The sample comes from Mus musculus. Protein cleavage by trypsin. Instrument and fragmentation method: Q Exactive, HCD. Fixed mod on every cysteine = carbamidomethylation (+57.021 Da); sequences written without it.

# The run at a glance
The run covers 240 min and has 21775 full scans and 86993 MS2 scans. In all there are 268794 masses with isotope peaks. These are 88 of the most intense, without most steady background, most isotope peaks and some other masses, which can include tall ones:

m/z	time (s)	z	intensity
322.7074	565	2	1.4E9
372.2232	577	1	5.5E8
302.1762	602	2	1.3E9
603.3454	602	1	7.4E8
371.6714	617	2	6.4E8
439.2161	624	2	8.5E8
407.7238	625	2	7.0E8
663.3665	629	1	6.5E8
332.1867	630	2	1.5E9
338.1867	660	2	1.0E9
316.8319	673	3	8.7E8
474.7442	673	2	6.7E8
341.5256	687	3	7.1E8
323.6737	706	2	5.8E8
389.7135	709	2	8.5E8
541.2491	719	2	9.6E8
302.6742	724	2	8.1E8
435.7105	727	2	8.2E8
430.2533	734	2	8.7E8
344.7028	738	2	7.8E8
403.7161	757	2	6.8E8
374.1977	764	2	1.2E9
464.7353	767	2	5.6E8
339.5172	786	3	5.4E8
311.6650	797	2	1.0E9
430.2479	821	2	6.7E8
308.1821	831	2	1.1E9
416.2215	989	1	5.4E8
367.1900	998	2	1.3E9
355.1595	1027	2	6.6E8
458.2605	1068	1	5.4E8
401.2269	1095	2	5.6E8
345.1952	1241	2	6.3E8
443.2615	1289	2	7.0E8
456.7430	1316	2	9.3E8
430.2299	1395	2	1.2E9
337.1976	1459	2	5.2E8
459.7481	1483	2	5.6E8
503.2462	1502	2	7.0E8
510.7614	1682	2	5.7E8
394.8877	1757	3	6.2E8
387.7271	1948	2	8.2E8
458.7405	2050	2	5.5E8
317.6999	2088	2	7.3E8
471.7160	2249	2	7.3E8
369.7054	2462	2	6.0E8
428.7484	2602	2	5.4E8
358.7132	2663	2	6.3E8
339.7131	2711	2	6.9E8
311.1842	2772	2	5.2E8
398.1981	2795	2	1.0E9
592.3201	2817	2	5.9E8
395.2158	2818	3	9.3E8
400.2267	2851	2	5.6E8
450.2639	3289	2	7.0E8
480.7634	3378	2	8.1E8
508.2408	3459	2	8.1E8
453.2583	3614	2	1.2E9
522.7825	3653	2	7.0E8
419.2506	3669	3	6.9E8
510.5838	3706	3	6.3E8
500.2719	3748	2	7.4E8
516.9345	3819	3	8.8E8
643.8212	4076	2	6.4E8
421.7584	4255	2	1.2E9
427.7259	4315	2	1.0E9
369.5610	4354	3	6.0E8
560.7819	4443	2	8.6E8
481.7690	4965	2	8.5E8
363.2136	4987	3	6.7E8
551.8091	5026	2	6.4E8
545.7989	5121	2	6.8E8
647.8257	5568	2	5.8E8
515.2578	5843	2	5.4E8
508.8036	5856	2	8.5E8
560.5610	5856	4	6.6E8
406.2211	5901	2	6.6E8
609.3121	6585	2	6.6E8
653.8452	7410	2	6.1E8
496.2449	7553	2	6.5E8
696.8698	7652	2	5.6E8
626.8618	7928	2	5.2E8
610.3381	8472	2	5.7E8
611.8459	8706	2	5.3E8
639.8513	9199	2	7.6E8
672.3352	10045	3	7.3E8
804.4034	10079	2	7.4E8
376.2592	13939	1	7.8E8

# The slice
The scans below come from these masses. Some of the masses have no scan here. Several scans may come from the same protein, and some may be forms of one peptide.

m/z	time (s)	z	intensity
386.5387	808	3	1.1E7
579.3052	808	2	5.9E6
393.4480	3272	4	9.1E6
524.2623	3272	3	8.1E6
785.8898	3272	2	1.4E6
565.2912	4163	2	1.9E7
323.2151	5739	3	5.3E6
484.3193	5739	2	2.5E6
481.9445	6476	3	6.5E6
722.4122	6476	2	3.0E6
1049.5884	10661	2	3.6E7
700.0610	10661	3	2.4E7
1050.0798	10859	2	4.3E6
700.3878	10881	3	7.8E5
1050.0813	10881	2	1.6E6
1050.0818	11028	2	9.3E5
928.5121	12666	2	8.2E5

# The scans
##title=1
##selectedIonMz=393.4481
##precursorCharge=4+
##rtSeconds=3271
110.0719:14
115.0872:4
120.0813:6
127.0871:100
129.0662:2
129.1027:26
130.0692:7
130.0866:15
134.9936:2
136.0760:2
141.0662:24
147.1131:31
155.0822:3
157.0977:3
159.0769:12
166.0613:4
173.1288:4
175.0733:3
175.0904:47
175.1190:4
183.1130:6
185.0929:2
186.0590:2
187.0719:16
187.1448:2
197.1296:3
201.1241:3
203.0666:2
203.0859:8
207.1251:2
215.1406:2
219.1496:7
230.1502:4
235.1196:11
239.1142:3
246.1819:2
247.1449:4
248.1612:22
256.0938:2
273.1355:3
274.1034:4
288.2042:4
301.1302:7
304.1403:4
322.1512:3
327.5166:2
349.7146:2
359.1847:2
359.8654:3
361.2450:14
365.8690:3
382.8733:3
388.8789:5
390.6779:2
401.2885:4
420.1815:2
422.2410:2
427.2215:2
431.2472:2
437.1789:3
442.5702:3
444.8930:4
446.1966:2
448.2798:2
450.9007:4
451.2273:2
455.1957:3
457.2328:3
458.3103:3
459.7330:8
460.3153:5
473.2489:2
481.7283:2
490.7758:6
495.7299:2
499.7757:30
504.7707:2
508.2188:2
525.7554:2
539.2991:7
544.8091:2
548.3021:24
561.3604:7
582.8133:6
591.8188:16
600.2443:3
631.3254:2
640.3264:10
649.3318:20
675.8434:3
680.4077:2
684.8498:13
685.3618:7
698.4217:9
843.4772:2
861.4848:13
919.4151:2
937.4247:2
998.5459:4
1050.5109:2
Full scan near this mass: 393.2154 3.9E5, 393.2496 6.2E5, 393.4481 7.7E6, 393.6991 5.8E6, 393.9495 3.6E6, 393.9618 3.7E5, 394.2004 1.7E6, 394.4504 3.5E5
Annotation: 110.07 = Imm-H; 129.10 = y1-H2O+; 130.09 = y1-NH3+; 136.08 = Imm-Y; 147.11 = y1+; 157.10 = SP-CO internal; 159.08 = AD-CO internal; 173.13 = TV-CO internal; 175.07 = DS-CO internal; 175.09 = a2+; 183.11 = TV-H2O internal; 185.09 = SP internal; 187.07 = AD internal; 187.14 = LT-CO internal; 197.13 = LT-H2O internal; 201.12 = TV internal; 203.07 = DS internal; 203.09 = b2+; 207.13 = PH-CO internal; 215.14 = LT internal; 230.15 = y2-H2O+; 235.12 = PH internal; 239.11 = HT internal; 248.16 = y2+; 256.09 = ADS-H2O internal; 273.14 = HY-CO internal; 274.10 = ADS internal; 301.13 = HY internal; 304.14 = SPH-H2O internal; 322.15 = SPH internal; 349.71 = y6++; 361.25 = y3+; 365.87 = y9+++; 422.24 = y7-H2O++; 431.25 = y7++; 437.18 = b8++; 460.32 = y4+; 499.78 = y8++; 539.30 = y9-H2O++; 548.30 = y9++; 561.36 = y5+; 582.81 = y10-H2O++; 591.82 = y10++; 640.33 = y11-H2O++; 649.33 = y11++; 675.84 = y12-H2O++; 680.41 = y6-H2O+; 684.85 = y12++; 698.42 = y6+; 843.48 = y7-H2O+; 861.48 = y7+; 998.55 = y8+
Peptide matches: {"AMADSPHYHTVLTK": "firm, 99%"}
Source protein: Cystathionine beta-synthase (Cbs, Q91WT9)

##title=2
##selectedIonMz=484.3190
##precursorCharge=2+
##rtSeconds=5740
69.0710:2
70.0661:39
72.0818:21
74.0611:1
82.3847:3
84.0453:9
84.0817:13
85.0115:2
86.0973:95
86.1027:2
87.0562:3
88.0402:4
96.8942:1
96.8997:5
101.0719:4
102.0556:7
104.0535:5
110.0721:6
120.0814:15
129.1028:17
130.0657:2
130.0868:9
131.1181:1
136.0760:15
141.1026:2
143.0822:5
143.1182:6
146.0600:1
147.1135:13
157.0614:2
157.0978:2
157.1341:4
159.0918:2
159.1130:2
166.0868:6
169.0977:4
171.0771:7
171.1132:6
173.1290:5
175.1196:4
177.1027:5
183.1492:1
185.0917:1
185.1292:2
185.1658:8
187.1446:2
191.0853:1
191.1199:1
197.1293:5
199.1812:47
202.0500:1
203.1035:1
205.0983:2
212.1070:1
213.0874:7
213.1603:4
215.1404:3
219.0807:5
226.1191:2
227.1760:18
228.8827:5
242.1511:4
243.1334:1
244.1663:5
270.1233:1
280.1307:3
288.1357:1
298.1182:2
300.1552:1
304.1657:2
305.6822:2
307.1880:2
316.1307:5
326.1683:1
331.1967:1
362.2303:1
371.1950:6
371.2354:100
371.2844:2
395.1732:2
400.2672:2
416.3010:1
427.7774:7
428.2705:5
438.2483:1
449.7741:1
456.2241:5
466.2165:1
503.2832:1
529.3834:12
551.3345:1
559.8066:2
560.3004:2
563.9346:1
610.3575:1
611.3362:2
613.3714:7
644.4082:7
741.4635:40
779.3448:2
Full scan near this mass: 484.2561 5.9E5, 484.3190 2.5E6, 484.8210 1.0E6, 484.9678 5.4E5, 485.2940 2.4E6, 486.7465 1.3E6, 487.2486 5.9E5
Annotation: 70.07 = Imm-P; 84.08 = Imm-K-NH3; 86.10 = Imm-L/I; 88.04 = Imm-D; 129.10 = y1-H2O+; 130.09 = y1-NH3+; 147.11 = y1+; 185.09 = PD-CO internal; 199.18 = a2+; 213.09 = PD internal; 227.18 = b2+; 362.23 = y6-H2O++; 371.24 = y6++; 416.30 = y3+; 427.78 = y7++; 529.38 = y4+; 644.41 = y5+; 741.46 = y6+
Peptide matches: {"ILPDILRK": "firm, 98%"}
Source protein: Cystathionine beta-synthase (Cbs, Q91WT9)

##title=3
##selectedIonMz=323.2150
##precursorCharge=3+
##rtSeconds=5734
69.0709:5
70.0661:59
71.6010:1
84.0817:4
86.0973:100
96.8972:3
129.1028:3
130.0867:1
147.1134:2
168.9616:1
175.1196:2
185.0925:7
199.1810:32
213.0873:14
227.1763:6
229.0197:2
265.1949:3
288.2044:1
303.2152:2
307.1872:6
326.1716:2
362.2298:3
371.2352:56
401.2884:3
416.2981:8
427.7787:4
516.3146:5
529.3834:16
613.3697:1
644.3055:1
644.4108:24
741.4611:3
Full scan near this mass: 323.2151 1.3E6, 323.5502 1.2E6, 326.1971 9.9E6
Same neutral mass as scan 2, at another charge and at about the same time. The peaks in common include that scan's b2+, y1+, y3+, y4+, y5+, y6+, y6++ and y7++.
Annotation: 70.07 = Imm-P; 84.08 = Imm-K-NH3; 86.10 = Imm-L/I; 129.10 = y1-H2O+; 130.09 = y1-NH3+; 147.11 = y1+; 185.09 = PD-CO internal; 199.18 = a2+; 213.09 = PD internal; 227.18 = b2+; 265.19 = y4++; 303.22 = y2+; 326.17 = LPD internal; 362.23 = y6-H2O++; 371.24 = y6++; 416.30 = y3+; 427.78 = y7++; 529.38 = y4+; 644.41 = y5+; 741.46 = y6+
Peptide matches: {"ILPDILRK": "firm, 99%"}
Source protein: Cystathionine beta-synthase (Cbs, Q91WT9)

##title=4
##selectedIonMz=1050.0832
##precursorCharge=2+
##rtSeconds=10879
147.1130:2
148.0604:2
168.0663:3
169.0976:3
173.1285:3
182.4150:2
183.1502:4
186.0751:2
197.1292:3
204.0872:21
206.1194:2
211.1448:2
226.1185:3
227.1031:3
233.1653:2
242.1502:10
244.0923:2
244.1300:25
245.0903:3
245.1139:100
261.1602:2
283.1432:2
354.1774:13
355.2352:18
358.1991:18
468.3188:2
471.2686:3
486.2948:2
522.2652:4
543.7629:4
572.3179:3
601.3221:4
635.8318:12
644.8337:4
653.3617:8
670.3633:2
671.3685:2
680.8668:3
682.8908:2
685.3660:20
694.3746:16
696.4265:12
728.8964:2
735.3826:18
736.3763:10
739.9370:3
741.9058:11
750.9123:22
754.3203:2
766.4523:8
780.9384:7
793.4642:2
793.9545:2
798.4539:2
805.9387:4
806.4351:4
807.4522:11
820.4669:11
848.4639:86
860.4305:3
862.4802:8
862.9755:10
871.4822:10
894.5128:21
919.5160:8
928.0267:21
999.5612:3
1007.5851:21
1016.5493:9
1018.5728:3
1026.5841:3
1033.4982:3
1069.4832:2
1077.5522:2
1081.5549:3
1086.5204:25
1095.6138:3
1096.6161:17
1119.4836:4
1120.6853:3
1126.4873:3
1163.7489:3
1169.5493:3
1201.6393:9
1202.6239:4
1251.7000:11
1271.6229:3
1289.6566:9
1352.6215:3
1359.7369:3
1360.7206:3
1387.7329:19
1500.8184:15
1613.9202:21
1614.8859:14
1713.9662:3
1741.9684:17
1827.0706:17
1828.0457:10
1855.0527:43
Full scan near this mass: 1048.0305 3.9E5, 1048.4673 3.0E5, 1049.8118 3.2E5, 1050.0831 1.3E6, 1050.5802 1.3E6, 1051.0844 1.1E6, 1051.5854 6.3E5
Annotation: 148.06 = y1+; 169.10 = PA internal; 183.15 = LP-CO internal; 211.14 = LP internal; 226.12 = PAG internal; 227.10 = y2-H2O+; 242.15 = LQ internal; 245.11 = y2+; 354.18 = PAGQ internal; 355.24 = LLQ internal; 358.20 = y3+; 468.32 = LLQL internal; 471.27 = b4+; 572.32 = b5+; 601.32 = b11++; 635.83 = b12-H2O++; 644.83 = b12++; 685.37 = b13-H2O++; 694.37 = b13++; 735.38 = b6+; 741.91 = b14-H2O++; 750.91 = b14++; 798.45 = b15-H2O++; 807.45 = b15++; 820.47 = a7+; 848.46 = b7+; 862.48 = b16-H2O++; 862.98 = b16-NH3++; 871.48 = b16++; 919.52 = b17-NH3++; 928.03 = b17++; 1016.55 = b9+; 1026.58 = y9+; 1201.64 = b11+; 1251.70 = y12+; 1271.62 = b12-NH3+; 1359.74 = a13+; 1387.73 = b13+; 1500.82 = b14+; 1613.92 = b15+; 1713.97 = a16+; 1741.97 = b16+; 1855.05 = b17+
Peptide matches: {"SRNITYLPAGQSVLLQLPQ(deam)": "good, 85%", "SRINTYLPAGQSVLLQLPQ(deam)": "speculative, 10%"}
Source protein: Prohibitin 1 (Phb1, P67778)

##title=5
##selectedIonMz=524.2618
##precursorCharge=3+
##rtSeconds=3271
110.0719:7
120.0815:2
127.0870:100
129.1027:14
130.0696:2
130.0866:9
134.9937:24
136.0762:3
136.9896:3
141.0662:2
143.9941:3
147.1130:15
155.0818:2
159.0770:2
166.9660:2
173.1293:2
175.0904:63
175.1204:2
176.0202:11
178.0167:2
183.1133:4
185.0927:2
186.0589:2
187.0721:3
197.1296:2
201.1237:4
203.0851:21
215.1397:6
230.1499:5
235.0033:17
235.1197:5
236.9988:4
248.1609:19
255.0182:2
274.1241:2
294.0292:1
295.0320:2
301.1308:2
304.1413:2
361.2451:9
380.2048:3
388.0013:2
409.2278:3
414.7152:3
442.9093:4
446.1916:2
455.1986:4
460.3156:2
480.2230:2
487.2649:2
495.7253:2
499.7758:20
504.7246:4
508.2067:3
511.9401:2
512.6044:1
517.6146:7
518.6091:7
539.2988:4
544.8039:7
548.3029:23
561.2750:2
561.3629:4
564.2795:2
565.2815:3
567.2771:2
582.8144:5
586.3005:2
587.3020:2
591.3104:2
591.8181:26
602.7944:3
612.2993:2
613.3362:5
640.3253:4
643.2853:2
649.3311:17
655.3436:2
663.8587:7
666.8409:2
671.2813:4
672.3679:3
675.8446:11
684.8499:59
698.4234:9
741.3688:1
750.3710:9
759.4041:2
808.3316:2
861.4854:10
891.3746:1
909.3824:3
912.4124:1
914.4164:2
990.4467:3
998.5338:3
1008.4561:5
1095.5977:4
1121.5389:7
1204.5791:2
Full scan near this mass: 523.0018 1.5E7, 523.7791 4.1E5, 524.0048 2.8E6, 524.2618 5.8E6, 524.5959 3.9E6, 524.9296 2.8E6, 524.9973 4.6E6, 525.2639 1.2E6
Same neutral mass as scan 1, in a different charge state and at about the same time. The peaks in common include that scan's y5+, y6+, y7+, y8++, y9++, y10++, y11++ and y12++.
Annotation: 110.07 = Imm-H; 129.10 = y1-H2O+; 130.09 = y1-NH3+; 136.08 = Imm-Y; 147.11 = y1+; 159.08 = AD-CO internal; 173.13 = TV-CO internal; 175.09 = a2+; 183.11 = TV-H2O internal; 185.09 = SP internal; 187.07 = AD internal; 197.13 = LT-H2O internal; 201.12 = TV internal; 203.09 = b2+; 215.14 = LT internal; 230.15 = y2-H2O+; 235.12 = PH internal; 248.16 = y2+; 274.12 = b3+; 301.13 = HY internal; 361.25 = y3+; 460.32 = y4+; 499.78 = y8++; 539.30 = y9-H2O++; 548.30 = y9++; 561.36 = y5+; 582.81 = y10-H2O++; 591.82 = y10++; 640.33 = y11-H2O++; 649.33 = y11++; 675.84 = y12-H2O++; 684.85 = y12++; 698.42 = y6+; 741.37 = y13-H2O++; 750.37 = y13++; 861.49 = y7+; 1095.60 = y9+
Peptide matches: {"AMADSPHYHTVLTK": "firm, 99%"}
Source protein: Cystathionine beta-synthase (Cbs, Q91WT9)

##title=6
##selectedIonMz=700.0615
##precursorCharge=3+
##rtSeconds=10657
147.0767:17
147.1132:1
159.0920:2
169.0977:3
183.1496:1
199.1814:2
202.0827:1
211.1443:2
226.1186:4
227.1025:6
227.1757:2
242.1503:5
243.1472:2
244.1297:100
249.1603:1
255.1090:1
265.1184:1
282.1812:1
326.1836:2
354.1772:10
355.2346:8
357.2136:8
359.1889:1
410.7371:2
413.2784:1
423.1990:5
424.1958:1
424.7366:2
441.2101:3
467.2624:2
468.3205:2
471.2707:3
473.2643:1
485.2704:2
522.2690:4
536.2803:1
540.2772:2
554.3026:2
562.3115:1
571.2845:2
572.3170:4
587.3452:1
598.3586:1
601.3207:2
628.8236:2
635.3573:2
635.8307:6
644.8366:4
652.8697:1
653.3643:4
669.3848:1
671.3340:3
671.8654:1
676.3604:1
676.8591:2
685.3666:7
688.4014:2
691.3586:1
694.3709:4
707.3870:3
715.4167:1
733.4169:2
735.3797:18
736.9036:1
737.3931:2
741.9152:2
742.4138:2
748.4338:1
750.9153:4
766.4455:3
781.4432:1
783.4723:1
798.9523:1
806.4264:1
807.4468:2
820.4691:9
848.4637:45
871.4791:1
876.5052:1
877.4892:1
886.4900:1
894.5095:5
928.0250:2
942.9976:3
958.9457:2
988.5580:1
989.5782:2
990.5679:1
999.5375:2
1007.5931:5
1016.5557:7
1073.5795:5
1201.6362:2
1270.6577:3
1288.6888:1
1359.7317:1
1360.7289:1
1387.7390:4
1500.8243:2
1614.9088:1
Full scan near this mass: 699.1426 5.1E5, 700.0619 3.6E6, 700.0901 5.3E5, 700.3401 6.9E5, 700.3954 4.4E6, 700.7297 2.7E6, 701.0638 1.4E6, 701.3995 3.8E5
Relative to scan 4, this peptide measures about 0.99 Da lighter. Recurring here: scan 4's b12++, b13+, b13++, b14+, b14++, b15++, b16++ and b17++. Shifted by that mass: that scan's y1+ to 147.08, y2+ to 244.13, y3+ to 357.21.
Annotation: 147.08 = y1+; 169.10 = PA internal; 183.15 = LP-CO internal; 199.18 = LL-CO internal; 211.14 = LP internal; 226.12 = y2-H2O+; 227.10 = y2-NH3+; 227.18 = LL internal; 242.15 = LQ internal; 244.13 = y2+; 265.12 = TY internal; 282.18 = LPA internal; 354.18 = PAGQ internal; 355.23 = LLQ internal; 357.21 = y3+; 359.19 = b6-H2O++; 413.28 = SVLL internal; 424.74 = b7++; 441.21 = PAGQS internal; 467.26 = y4-H2O+; 468.32 = LLQL internal; 471.27 = b4+; 473.26 = b8++; 485.27 = y4+; 540.28 = PAGQSV internal; 554.30 = b5-H2O+; 572.32 = b5+; 598.36 = y5+; 601.32 = b11++; 635.83 = b12-H2O++; 644.84 = b12++; 685.37 = b13-H2O++; 694.37 = b13++; 707.39 = a6+; 735.38 = b6+; 741.92 = b14-H2O++; 742.41 = b14-H2O++ iso1; 750.92 = b14++; 807.45 = b15++; 820.47 = a7+; 848.46 = b7+; 871.48 = b16++; 928.03 = b17++; 988.56 = a9+; 999.54 = b9-NH3+; 1007.59 = y9-H2O+; 1016.56 = b9+; 1073.58 = b10+; 1201.64 = b11+; 1270.66 = b12-H2O+; 1387.74 = b13+; 1500.82 = b14+
Peptide matches: {"SRNITYLPAGQSVLLQLPQ": "firm, 99%"}
Source protein: Prohibitin 1 (Phb1, P67778)

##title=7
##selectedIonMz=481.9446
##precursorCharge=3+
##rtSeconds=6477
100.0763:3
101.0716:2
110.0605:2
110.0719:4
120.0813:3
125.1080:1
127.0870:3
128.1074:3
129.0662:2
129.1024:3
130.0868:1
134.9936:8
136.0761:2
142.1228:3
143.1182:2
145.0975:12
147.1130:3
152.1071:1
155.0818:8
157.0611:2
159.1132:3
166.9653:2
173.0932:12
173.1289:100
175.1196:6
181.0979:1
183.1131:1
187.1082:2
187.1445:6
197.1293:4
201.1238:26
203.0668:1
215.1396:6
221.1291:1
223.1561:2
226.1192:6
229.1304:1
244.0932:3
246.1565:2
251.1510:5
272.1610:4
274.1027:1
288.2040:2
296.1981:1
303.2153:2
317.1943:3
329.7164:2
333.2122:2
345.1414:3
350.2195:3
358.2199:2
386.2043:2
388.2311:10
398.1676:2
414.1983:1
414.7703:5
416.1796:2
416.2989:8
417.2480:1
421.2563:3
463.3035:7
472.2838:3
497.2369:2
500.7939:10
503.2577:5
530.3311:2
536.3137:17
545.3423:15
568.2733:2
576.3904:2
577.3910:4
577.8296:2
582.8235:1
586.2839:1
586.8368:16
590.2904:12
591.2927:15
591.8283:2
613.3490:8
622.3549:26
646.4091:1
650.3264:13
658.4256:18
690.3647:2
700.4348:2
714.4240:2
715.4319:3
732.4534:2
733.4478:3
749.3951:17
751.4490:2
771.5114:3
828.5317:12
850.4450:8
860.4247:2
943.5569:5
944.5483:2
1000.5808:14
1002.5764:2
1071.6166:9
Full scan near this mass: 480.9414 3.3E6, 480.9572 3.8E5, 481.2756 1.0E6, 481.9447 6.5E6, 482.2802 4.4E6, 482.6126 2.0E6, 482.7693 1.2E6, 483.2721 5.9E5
Annotation: 101.07 = AG-CO internal; 129.07 = AG internal; 129.10 = y1-H2O+; 130.09 = y1-NH3+; 145.10 = AT-CO internal; 147.11 = y1+; 155.08 = AT-H2O internal; 173.09 = AT internal; 173.13 = a2+; 183.11 = b2-H2O+; 201.12 = b2+; 244.09 = AGD internal; 272.16 = b3+; 303.22 = y2+; 329.72 = y5++; 345.14 = TAGD internal; 414.77 = y7++; 416.30 = y3+; 472.28 = y8++; 500.79 = y9++; 536.31 = y10++; 545.34 = y4+; 577.83 = y11-H2O++; 586.84 = y11++; 613.35 = y12-H2O++; 622.35 = y12++; 658.43 = y5+; 771.51 = y6+; 828.53 = y7+; 943.56 = y8+; 1000.58 = y9+; 1071.62 = y10+
Peptide matches: {"SLATAGDGLIELRK": "firm, 99%"}
Source protein: Prohibitin 1 (Phb1, P67778)

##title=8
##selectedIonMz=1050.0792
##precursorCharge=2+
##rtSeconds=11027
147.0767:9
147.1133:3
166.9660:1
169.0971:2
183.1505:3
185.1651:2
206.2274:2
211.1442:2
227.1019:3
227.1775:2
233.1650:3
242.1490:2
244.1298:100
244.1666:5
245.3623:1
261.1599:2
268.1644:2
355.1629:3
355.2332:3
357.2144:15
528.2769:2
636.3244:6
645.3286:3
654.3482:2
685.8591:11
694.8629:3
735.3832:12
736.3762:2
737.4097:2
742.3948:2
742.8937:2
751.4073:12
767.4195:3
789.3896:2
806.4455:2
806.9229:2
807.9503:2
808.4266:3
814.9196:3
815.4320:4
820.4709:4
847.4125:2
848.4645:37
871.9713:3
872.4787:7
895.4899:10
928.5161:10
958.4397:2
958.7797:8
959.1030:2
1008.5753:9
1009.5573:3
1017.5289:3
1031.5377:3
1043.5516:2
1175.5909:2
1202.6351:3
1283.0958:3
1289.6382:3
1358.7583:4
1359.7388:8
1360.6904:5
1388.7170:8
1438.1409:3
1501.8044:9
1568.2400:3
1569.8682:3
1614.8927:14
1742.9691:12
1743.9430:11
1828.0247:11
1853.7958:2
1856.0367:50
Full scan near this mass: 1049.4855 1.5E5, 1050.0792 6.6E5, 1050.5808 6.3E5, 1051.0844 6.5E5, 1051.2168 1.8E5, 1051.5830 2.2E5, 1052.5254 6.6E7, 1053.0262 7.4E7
Compared with scan 6, the neutral mass is about 0.98 Da heavier. Shared peaks include that scan's b6+, b7+, y1+, y2+ and y3+. Moved by the same mass, divided by the ion's charge: that scan's b11+ to 1202.64, b12++ to 645.33, b13+ to 1388.72, b13++ to 694.86, b14+ to 1501.80.
Annotation: 147.08 = y1+; 169.10 = PA internal; 183.15 = LP-CO internal; 211.14 = LP internal; 227.10 = y2-NH3+; 227.18 = LL internal; 242.15 = LQ internal; 244.13 = y2+; 355.16 = PAGQ(deam) internal; 355.23 = LLQ internal; 357.21 = y3+; 636.32 = b12-H2O++; 645.33 = b12++; 685.86 = b13-H2O++; 694.86 = b13++; 735.38 = b6+; 742.39 = b14-H2O++; 742.89 = b14-NH3++; 751.41 = b14++; 807.95 = b15++; 820.47 = a7+; 848.46 = b7+; 871.97 = b16++; 928.52 = b17++; 1008.58 = y9-H2O+; 1009.56 = y9-NH3+; 1202.64 = b11+; 1289.64 = b12+; 1388.72 = b13+; 1501.80 = b14+; 1614.89 = b15+; 1742.97 = b16+; 1856.04 = b17+
Peptide matches: {"SRNITYLPAGQ(deam)SVLLQLPQ": "tentative, 55%", "SNRITYLPAGQ(deam)SVLLQLPQ": "speculative, 30%", "another sequence or form": "speculative, 15%"}
Source protein: Prohibitin 1 (Phb1, P67778), if the peptide is right

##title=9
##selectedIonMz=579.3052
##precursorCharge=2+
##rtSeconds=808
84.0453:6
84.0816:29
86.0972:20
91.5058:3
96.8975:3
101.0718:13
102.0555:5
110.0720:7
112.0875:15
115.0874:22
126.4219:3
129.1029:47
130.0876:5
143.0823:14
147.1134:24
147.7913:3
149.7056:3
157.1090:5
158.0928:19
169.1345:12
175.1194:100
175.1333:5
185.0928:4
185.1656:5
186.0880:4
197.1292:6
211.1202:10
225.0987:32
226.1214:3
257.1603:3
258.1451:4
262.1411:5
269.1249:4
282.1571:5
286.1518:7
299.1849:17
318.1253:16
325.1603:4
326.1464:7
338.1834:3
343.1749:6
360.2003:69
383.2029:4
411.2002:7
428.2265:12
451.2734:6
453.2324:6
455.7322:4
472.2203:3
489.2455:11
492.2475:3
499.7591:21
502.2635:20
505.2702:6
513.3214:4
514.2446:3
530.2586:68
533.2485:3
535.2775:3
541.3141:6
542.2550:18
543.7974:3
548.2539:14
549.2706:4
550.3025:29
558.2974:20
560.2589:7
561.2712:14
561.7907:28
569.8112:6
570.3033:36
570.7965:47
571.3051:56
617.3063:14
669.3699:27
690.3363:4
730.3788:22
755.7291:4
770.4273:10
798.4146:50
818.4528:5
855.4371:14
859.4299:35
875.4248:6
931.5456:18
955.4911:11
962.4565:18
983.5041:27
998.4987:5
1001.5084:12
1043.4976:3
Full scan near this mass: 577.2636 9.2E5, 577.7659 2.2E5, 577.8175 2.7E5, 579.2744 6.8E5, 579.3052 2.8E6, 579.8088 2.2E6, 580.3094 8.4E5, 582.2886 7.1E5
Annotation: 84.05 = Imm-E-H2O; 86.10 = Imm-L/I; 101.07 = Imm-Q; 102.06 = Imm-E; 112.09 = Imm-R-NH3; 115.09 = a2+; 143.08 = b2+; 157.11 = y1-H2O+; 158.09 = y1-NH3+; 175.12 = y1+; 186.09 = GQ internal; 282.16 = b3-NH3+; 286.15 = y2-NH3+; 299.18 = b3+; 343.17 = y3-NH3+; 360.20 = y3+; 411.20 = b4-NH3+; 428.23 = b4+; 472.22 = y4-NH3+; 489.25 = y4+; 492.25 = b9++; 499.76 = y8-NH3++; 535.28 = y9-NH3++; 541.31 = b5+; 543.80 = y9++; 570.30 = parent-H2O++; 570.80 = parent-NH3++; 617.31 = y5+; 669.37 = b6+; 730.38 = y6+; 798.41 = b7+; 855.44 = b8+; 859.43 = y7+; 983.50 = b9+; 998.50 = y8-NH3+
Peptide matches: {"AARELQEGQR": "firm, 99%"}
Source protein: Cystathionine beta-synthase (Cbs, Q91WT9)

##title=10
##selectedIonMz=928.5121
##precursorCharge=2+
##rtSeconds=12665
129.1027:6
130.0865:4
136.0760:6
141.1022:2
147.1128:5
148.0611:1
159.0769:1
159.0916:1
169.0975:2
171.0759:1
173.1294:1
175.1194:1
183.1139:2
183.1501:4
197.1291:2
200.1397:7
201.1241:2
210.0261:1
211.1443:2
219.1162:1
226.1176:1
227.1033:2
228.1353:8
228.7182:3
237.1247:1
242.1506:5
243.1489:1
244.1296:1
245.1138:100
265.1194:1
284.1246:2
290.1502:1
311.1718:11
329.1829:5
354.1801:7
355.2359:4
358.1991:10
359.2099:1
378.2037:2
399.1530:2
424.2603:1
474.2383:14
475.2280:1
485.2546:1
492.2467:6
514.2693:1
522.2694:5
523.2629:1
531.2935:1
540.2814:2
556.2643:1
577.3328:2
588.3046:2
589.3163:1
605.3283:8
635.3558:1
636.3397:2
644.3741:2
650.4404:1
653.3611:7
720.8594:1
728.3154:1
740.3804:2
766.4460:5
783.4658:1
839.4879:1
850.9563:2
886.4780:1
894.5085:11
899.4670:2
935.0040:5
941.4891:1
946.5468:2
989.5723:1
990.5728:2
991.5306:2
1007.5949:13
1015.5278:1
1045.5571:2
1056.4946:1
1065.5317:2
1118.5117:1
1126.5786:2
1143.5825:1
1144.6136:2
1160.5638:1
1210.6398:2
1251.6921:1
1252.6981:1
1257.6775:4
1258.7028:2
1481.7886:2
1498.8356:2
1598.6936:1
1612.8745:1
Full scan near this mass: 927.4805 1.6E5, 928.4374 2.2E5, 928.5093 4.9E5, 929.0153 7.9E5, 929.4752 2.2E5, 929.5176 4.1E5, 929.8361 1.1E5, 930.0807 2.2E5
Compared with scan 4, this peptide measures about 243.14 Da lighter. The peaks in common include that scan's y1+, y2+, y3+ and y12+. Moved by the same mass: scan 4's b5+ to 329.18 (b3+ here), b6+ to 492.25 (b4+ here), b7+ to 605.33 (b5+ here), b13+ to 1144.61 (b11+ here), b14+ to 1257.68 (b12+ here).
Annotation: 136.08 = Imm-Y; 141.10 = PA-CO internal; 148.06 = y1+; 169.10 = PA internal; 183.15 = LP-CO internal; 200.14 = a2+; 211.14 = LP internal; 226.12 = PAG internal; 227.10 = y2-H2O+; 228.14 = b2+; 237.12 = TY-CO internal; 242.15 = LQ internal; 245.11 = y2+; 265.12 = TY internal; 311.17 = b3-H2O+; 329.18 = b3+; 354.18 = PAGQ internal; 355.24 = LLQ internal; 358.20 = y3+; 378.20 = ITY internal; 474.24 = b4-H2O+; 492.25 = b4+; 540.28 = PAGQSV internal; 577.33 = a5+; 588.30 = b5-NH3+; 605.33 = b5+; 1126.58 = b11-H2O+; 1144.61 = b11+; 1251.69 = y12+; 1252.70 = y12+ iso1; 1257.68 = b12+; 1481.79 = b14-NH3+; 1498.84 = b14+
Peptide matches: {"NITYLPAGQSVLLQLPQ(deam)": "firm, 99%"}
Source protein: Prohibitin 1 (Phb1, P67778)

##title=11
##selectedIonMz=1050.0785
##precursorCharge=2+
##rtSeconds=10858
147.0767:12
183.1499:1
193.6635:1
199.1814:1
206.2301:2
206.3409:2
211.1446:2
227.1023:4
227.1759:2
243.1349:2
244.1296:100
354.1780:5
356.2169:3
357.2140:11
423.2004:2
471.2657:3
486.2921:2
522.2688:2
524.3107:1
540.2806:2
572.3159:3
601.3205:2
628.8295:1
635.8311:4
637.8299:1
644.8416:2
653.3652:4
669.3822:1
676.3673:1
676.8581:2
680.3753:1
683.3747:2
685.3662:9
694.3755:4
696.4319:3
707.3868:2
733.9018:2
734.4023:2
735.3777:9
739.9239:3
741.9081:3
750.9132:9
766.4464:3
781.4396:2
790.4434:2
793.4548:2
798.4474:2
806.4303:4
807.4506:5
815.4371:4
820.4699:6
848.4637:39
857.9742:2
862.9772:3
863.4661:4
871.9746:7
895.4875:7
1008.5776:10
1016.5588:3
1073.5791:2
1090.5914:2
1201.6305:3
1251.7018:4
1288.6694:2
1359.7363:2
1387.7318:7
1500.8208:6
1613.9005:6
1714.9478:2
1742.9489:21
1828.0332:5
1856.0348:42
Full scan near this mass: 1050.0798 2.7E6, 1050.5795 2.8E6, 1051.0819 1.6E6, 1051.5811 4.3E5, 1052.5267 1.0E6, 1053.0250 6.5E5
The same precursor as scan 4 and at about the same time. A modification may sit on another residue here, which would move the fragments between the two sites. Recurring here: that scan's b12++, b13+, b13++, b14+, b14++, b15+, b15++ and y12+.
Annotation: 147.08 = y1+; 183.15 = LP-CO internal; 199.18 = LL-CO internal; 211.14 = LP internal; 227.10 = y2-NH3+; 227.18 = LL internal; 243.13 = LQ(deam) internal; 244.13 = y2+; 354.18 = PAGQ internal; 356.22 = LLQ(deam) internal; 357.21 = y3+; 471.27 = b4+; 540.28 = PAGQSV internal; 572.32 = b5+; 601.32 = b11++; 635.83 = b12-H2O++; 644.84 = b12++; 685.37 = b13-H2O++; 694.38 = b13++; 707.39 = a6+; 735.38 = b6+; 741.91 = b14-H2O++; 750.91 = b14++; 798.45 = b15-H2O++; 807.45 = b15++; 820.47 = a7+; 848.46 = b7+; 862.98 = b16-H2O++; 863.47 = b16-NH3++; 871.97 = b16++; 1008.58 = y9-H2O+; 1016.56 = b9+; 1073.58 = b10+; 1201.63 = b11+; 1251.70 = y12+; 1288.67 = b12+; 1359.74 = a13+; 1387.73 = b13+; 1500.82 = b14+; 1613.90 = b15+; 1714.95 = a16+; 1742.95 = b16+; 1828.03 = a17+; 1856.03 = b17+
Peptide matches: {"SRNITYLPAGQSVLLQ(deam)LPQ": "good, 95%"}
Source protein: Prohibitin 1 (Phb1, P67778)

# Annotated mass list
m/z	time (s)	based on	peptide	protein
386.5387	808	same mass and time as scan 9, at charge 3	AARELQEGQR	Cbs
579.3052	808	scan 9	AARELQEGQR	Cbs
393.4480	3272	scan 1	AMADSPHYHTVLTK	Cbs
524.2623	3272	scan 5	AMADSPHYHTVLTK	Cbs
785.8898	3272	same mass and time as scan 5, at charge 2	AMADSPHYHTVLTK	Cbs
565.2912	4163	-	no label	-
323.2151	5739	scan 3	ILPDILRK	Cbs
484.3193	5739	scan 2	ILPDILRK	Cbs
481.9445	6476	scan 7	SLATAGDGLIELRK	Phb1
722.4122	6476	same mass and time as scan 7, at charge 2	SLATAGDGLIELRK	Phb1
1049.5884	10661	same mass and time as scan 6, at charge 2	SRNITYLPAGQSVLLQLPQ	Phb1
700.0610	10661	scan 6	SRNITYLPAGQSVLLQLPQ	Phb1
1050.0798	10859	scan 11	SRNITYLPAGQSVLLQ(deam)LPQ	Phb1
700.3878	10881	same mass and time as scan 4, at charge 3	SRNITYLPAGQSVLLQLPQ(deam)	Phb1
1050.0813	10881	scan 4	SRNITYLPAGQSVLLQLPQ(deam)	Phb1
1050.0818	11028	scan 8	SRNITYLPAGQ(deam)SVLLQLPQ (uncertain)	Phb1, if the peptide is right
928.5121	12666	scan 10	NITYLPAGQSVLLQLPQ(deam)	Phb1

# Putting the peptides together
- Scans 1, 2, 3, 5 and 9: 3 peptides of Cystathionine beta-synthase (Cbs, Q91WT9). These scans cover residues 56-69, 73-80 and 357-366 of its 561 residues.
- Scans 4, 6, 7, 10 and 11: 3 peptides of Prohibitin 1 (Phb1, P67778). These scans cover residues 227-240 and 254-272 of its 272 residues. Scan 8 may belong here too.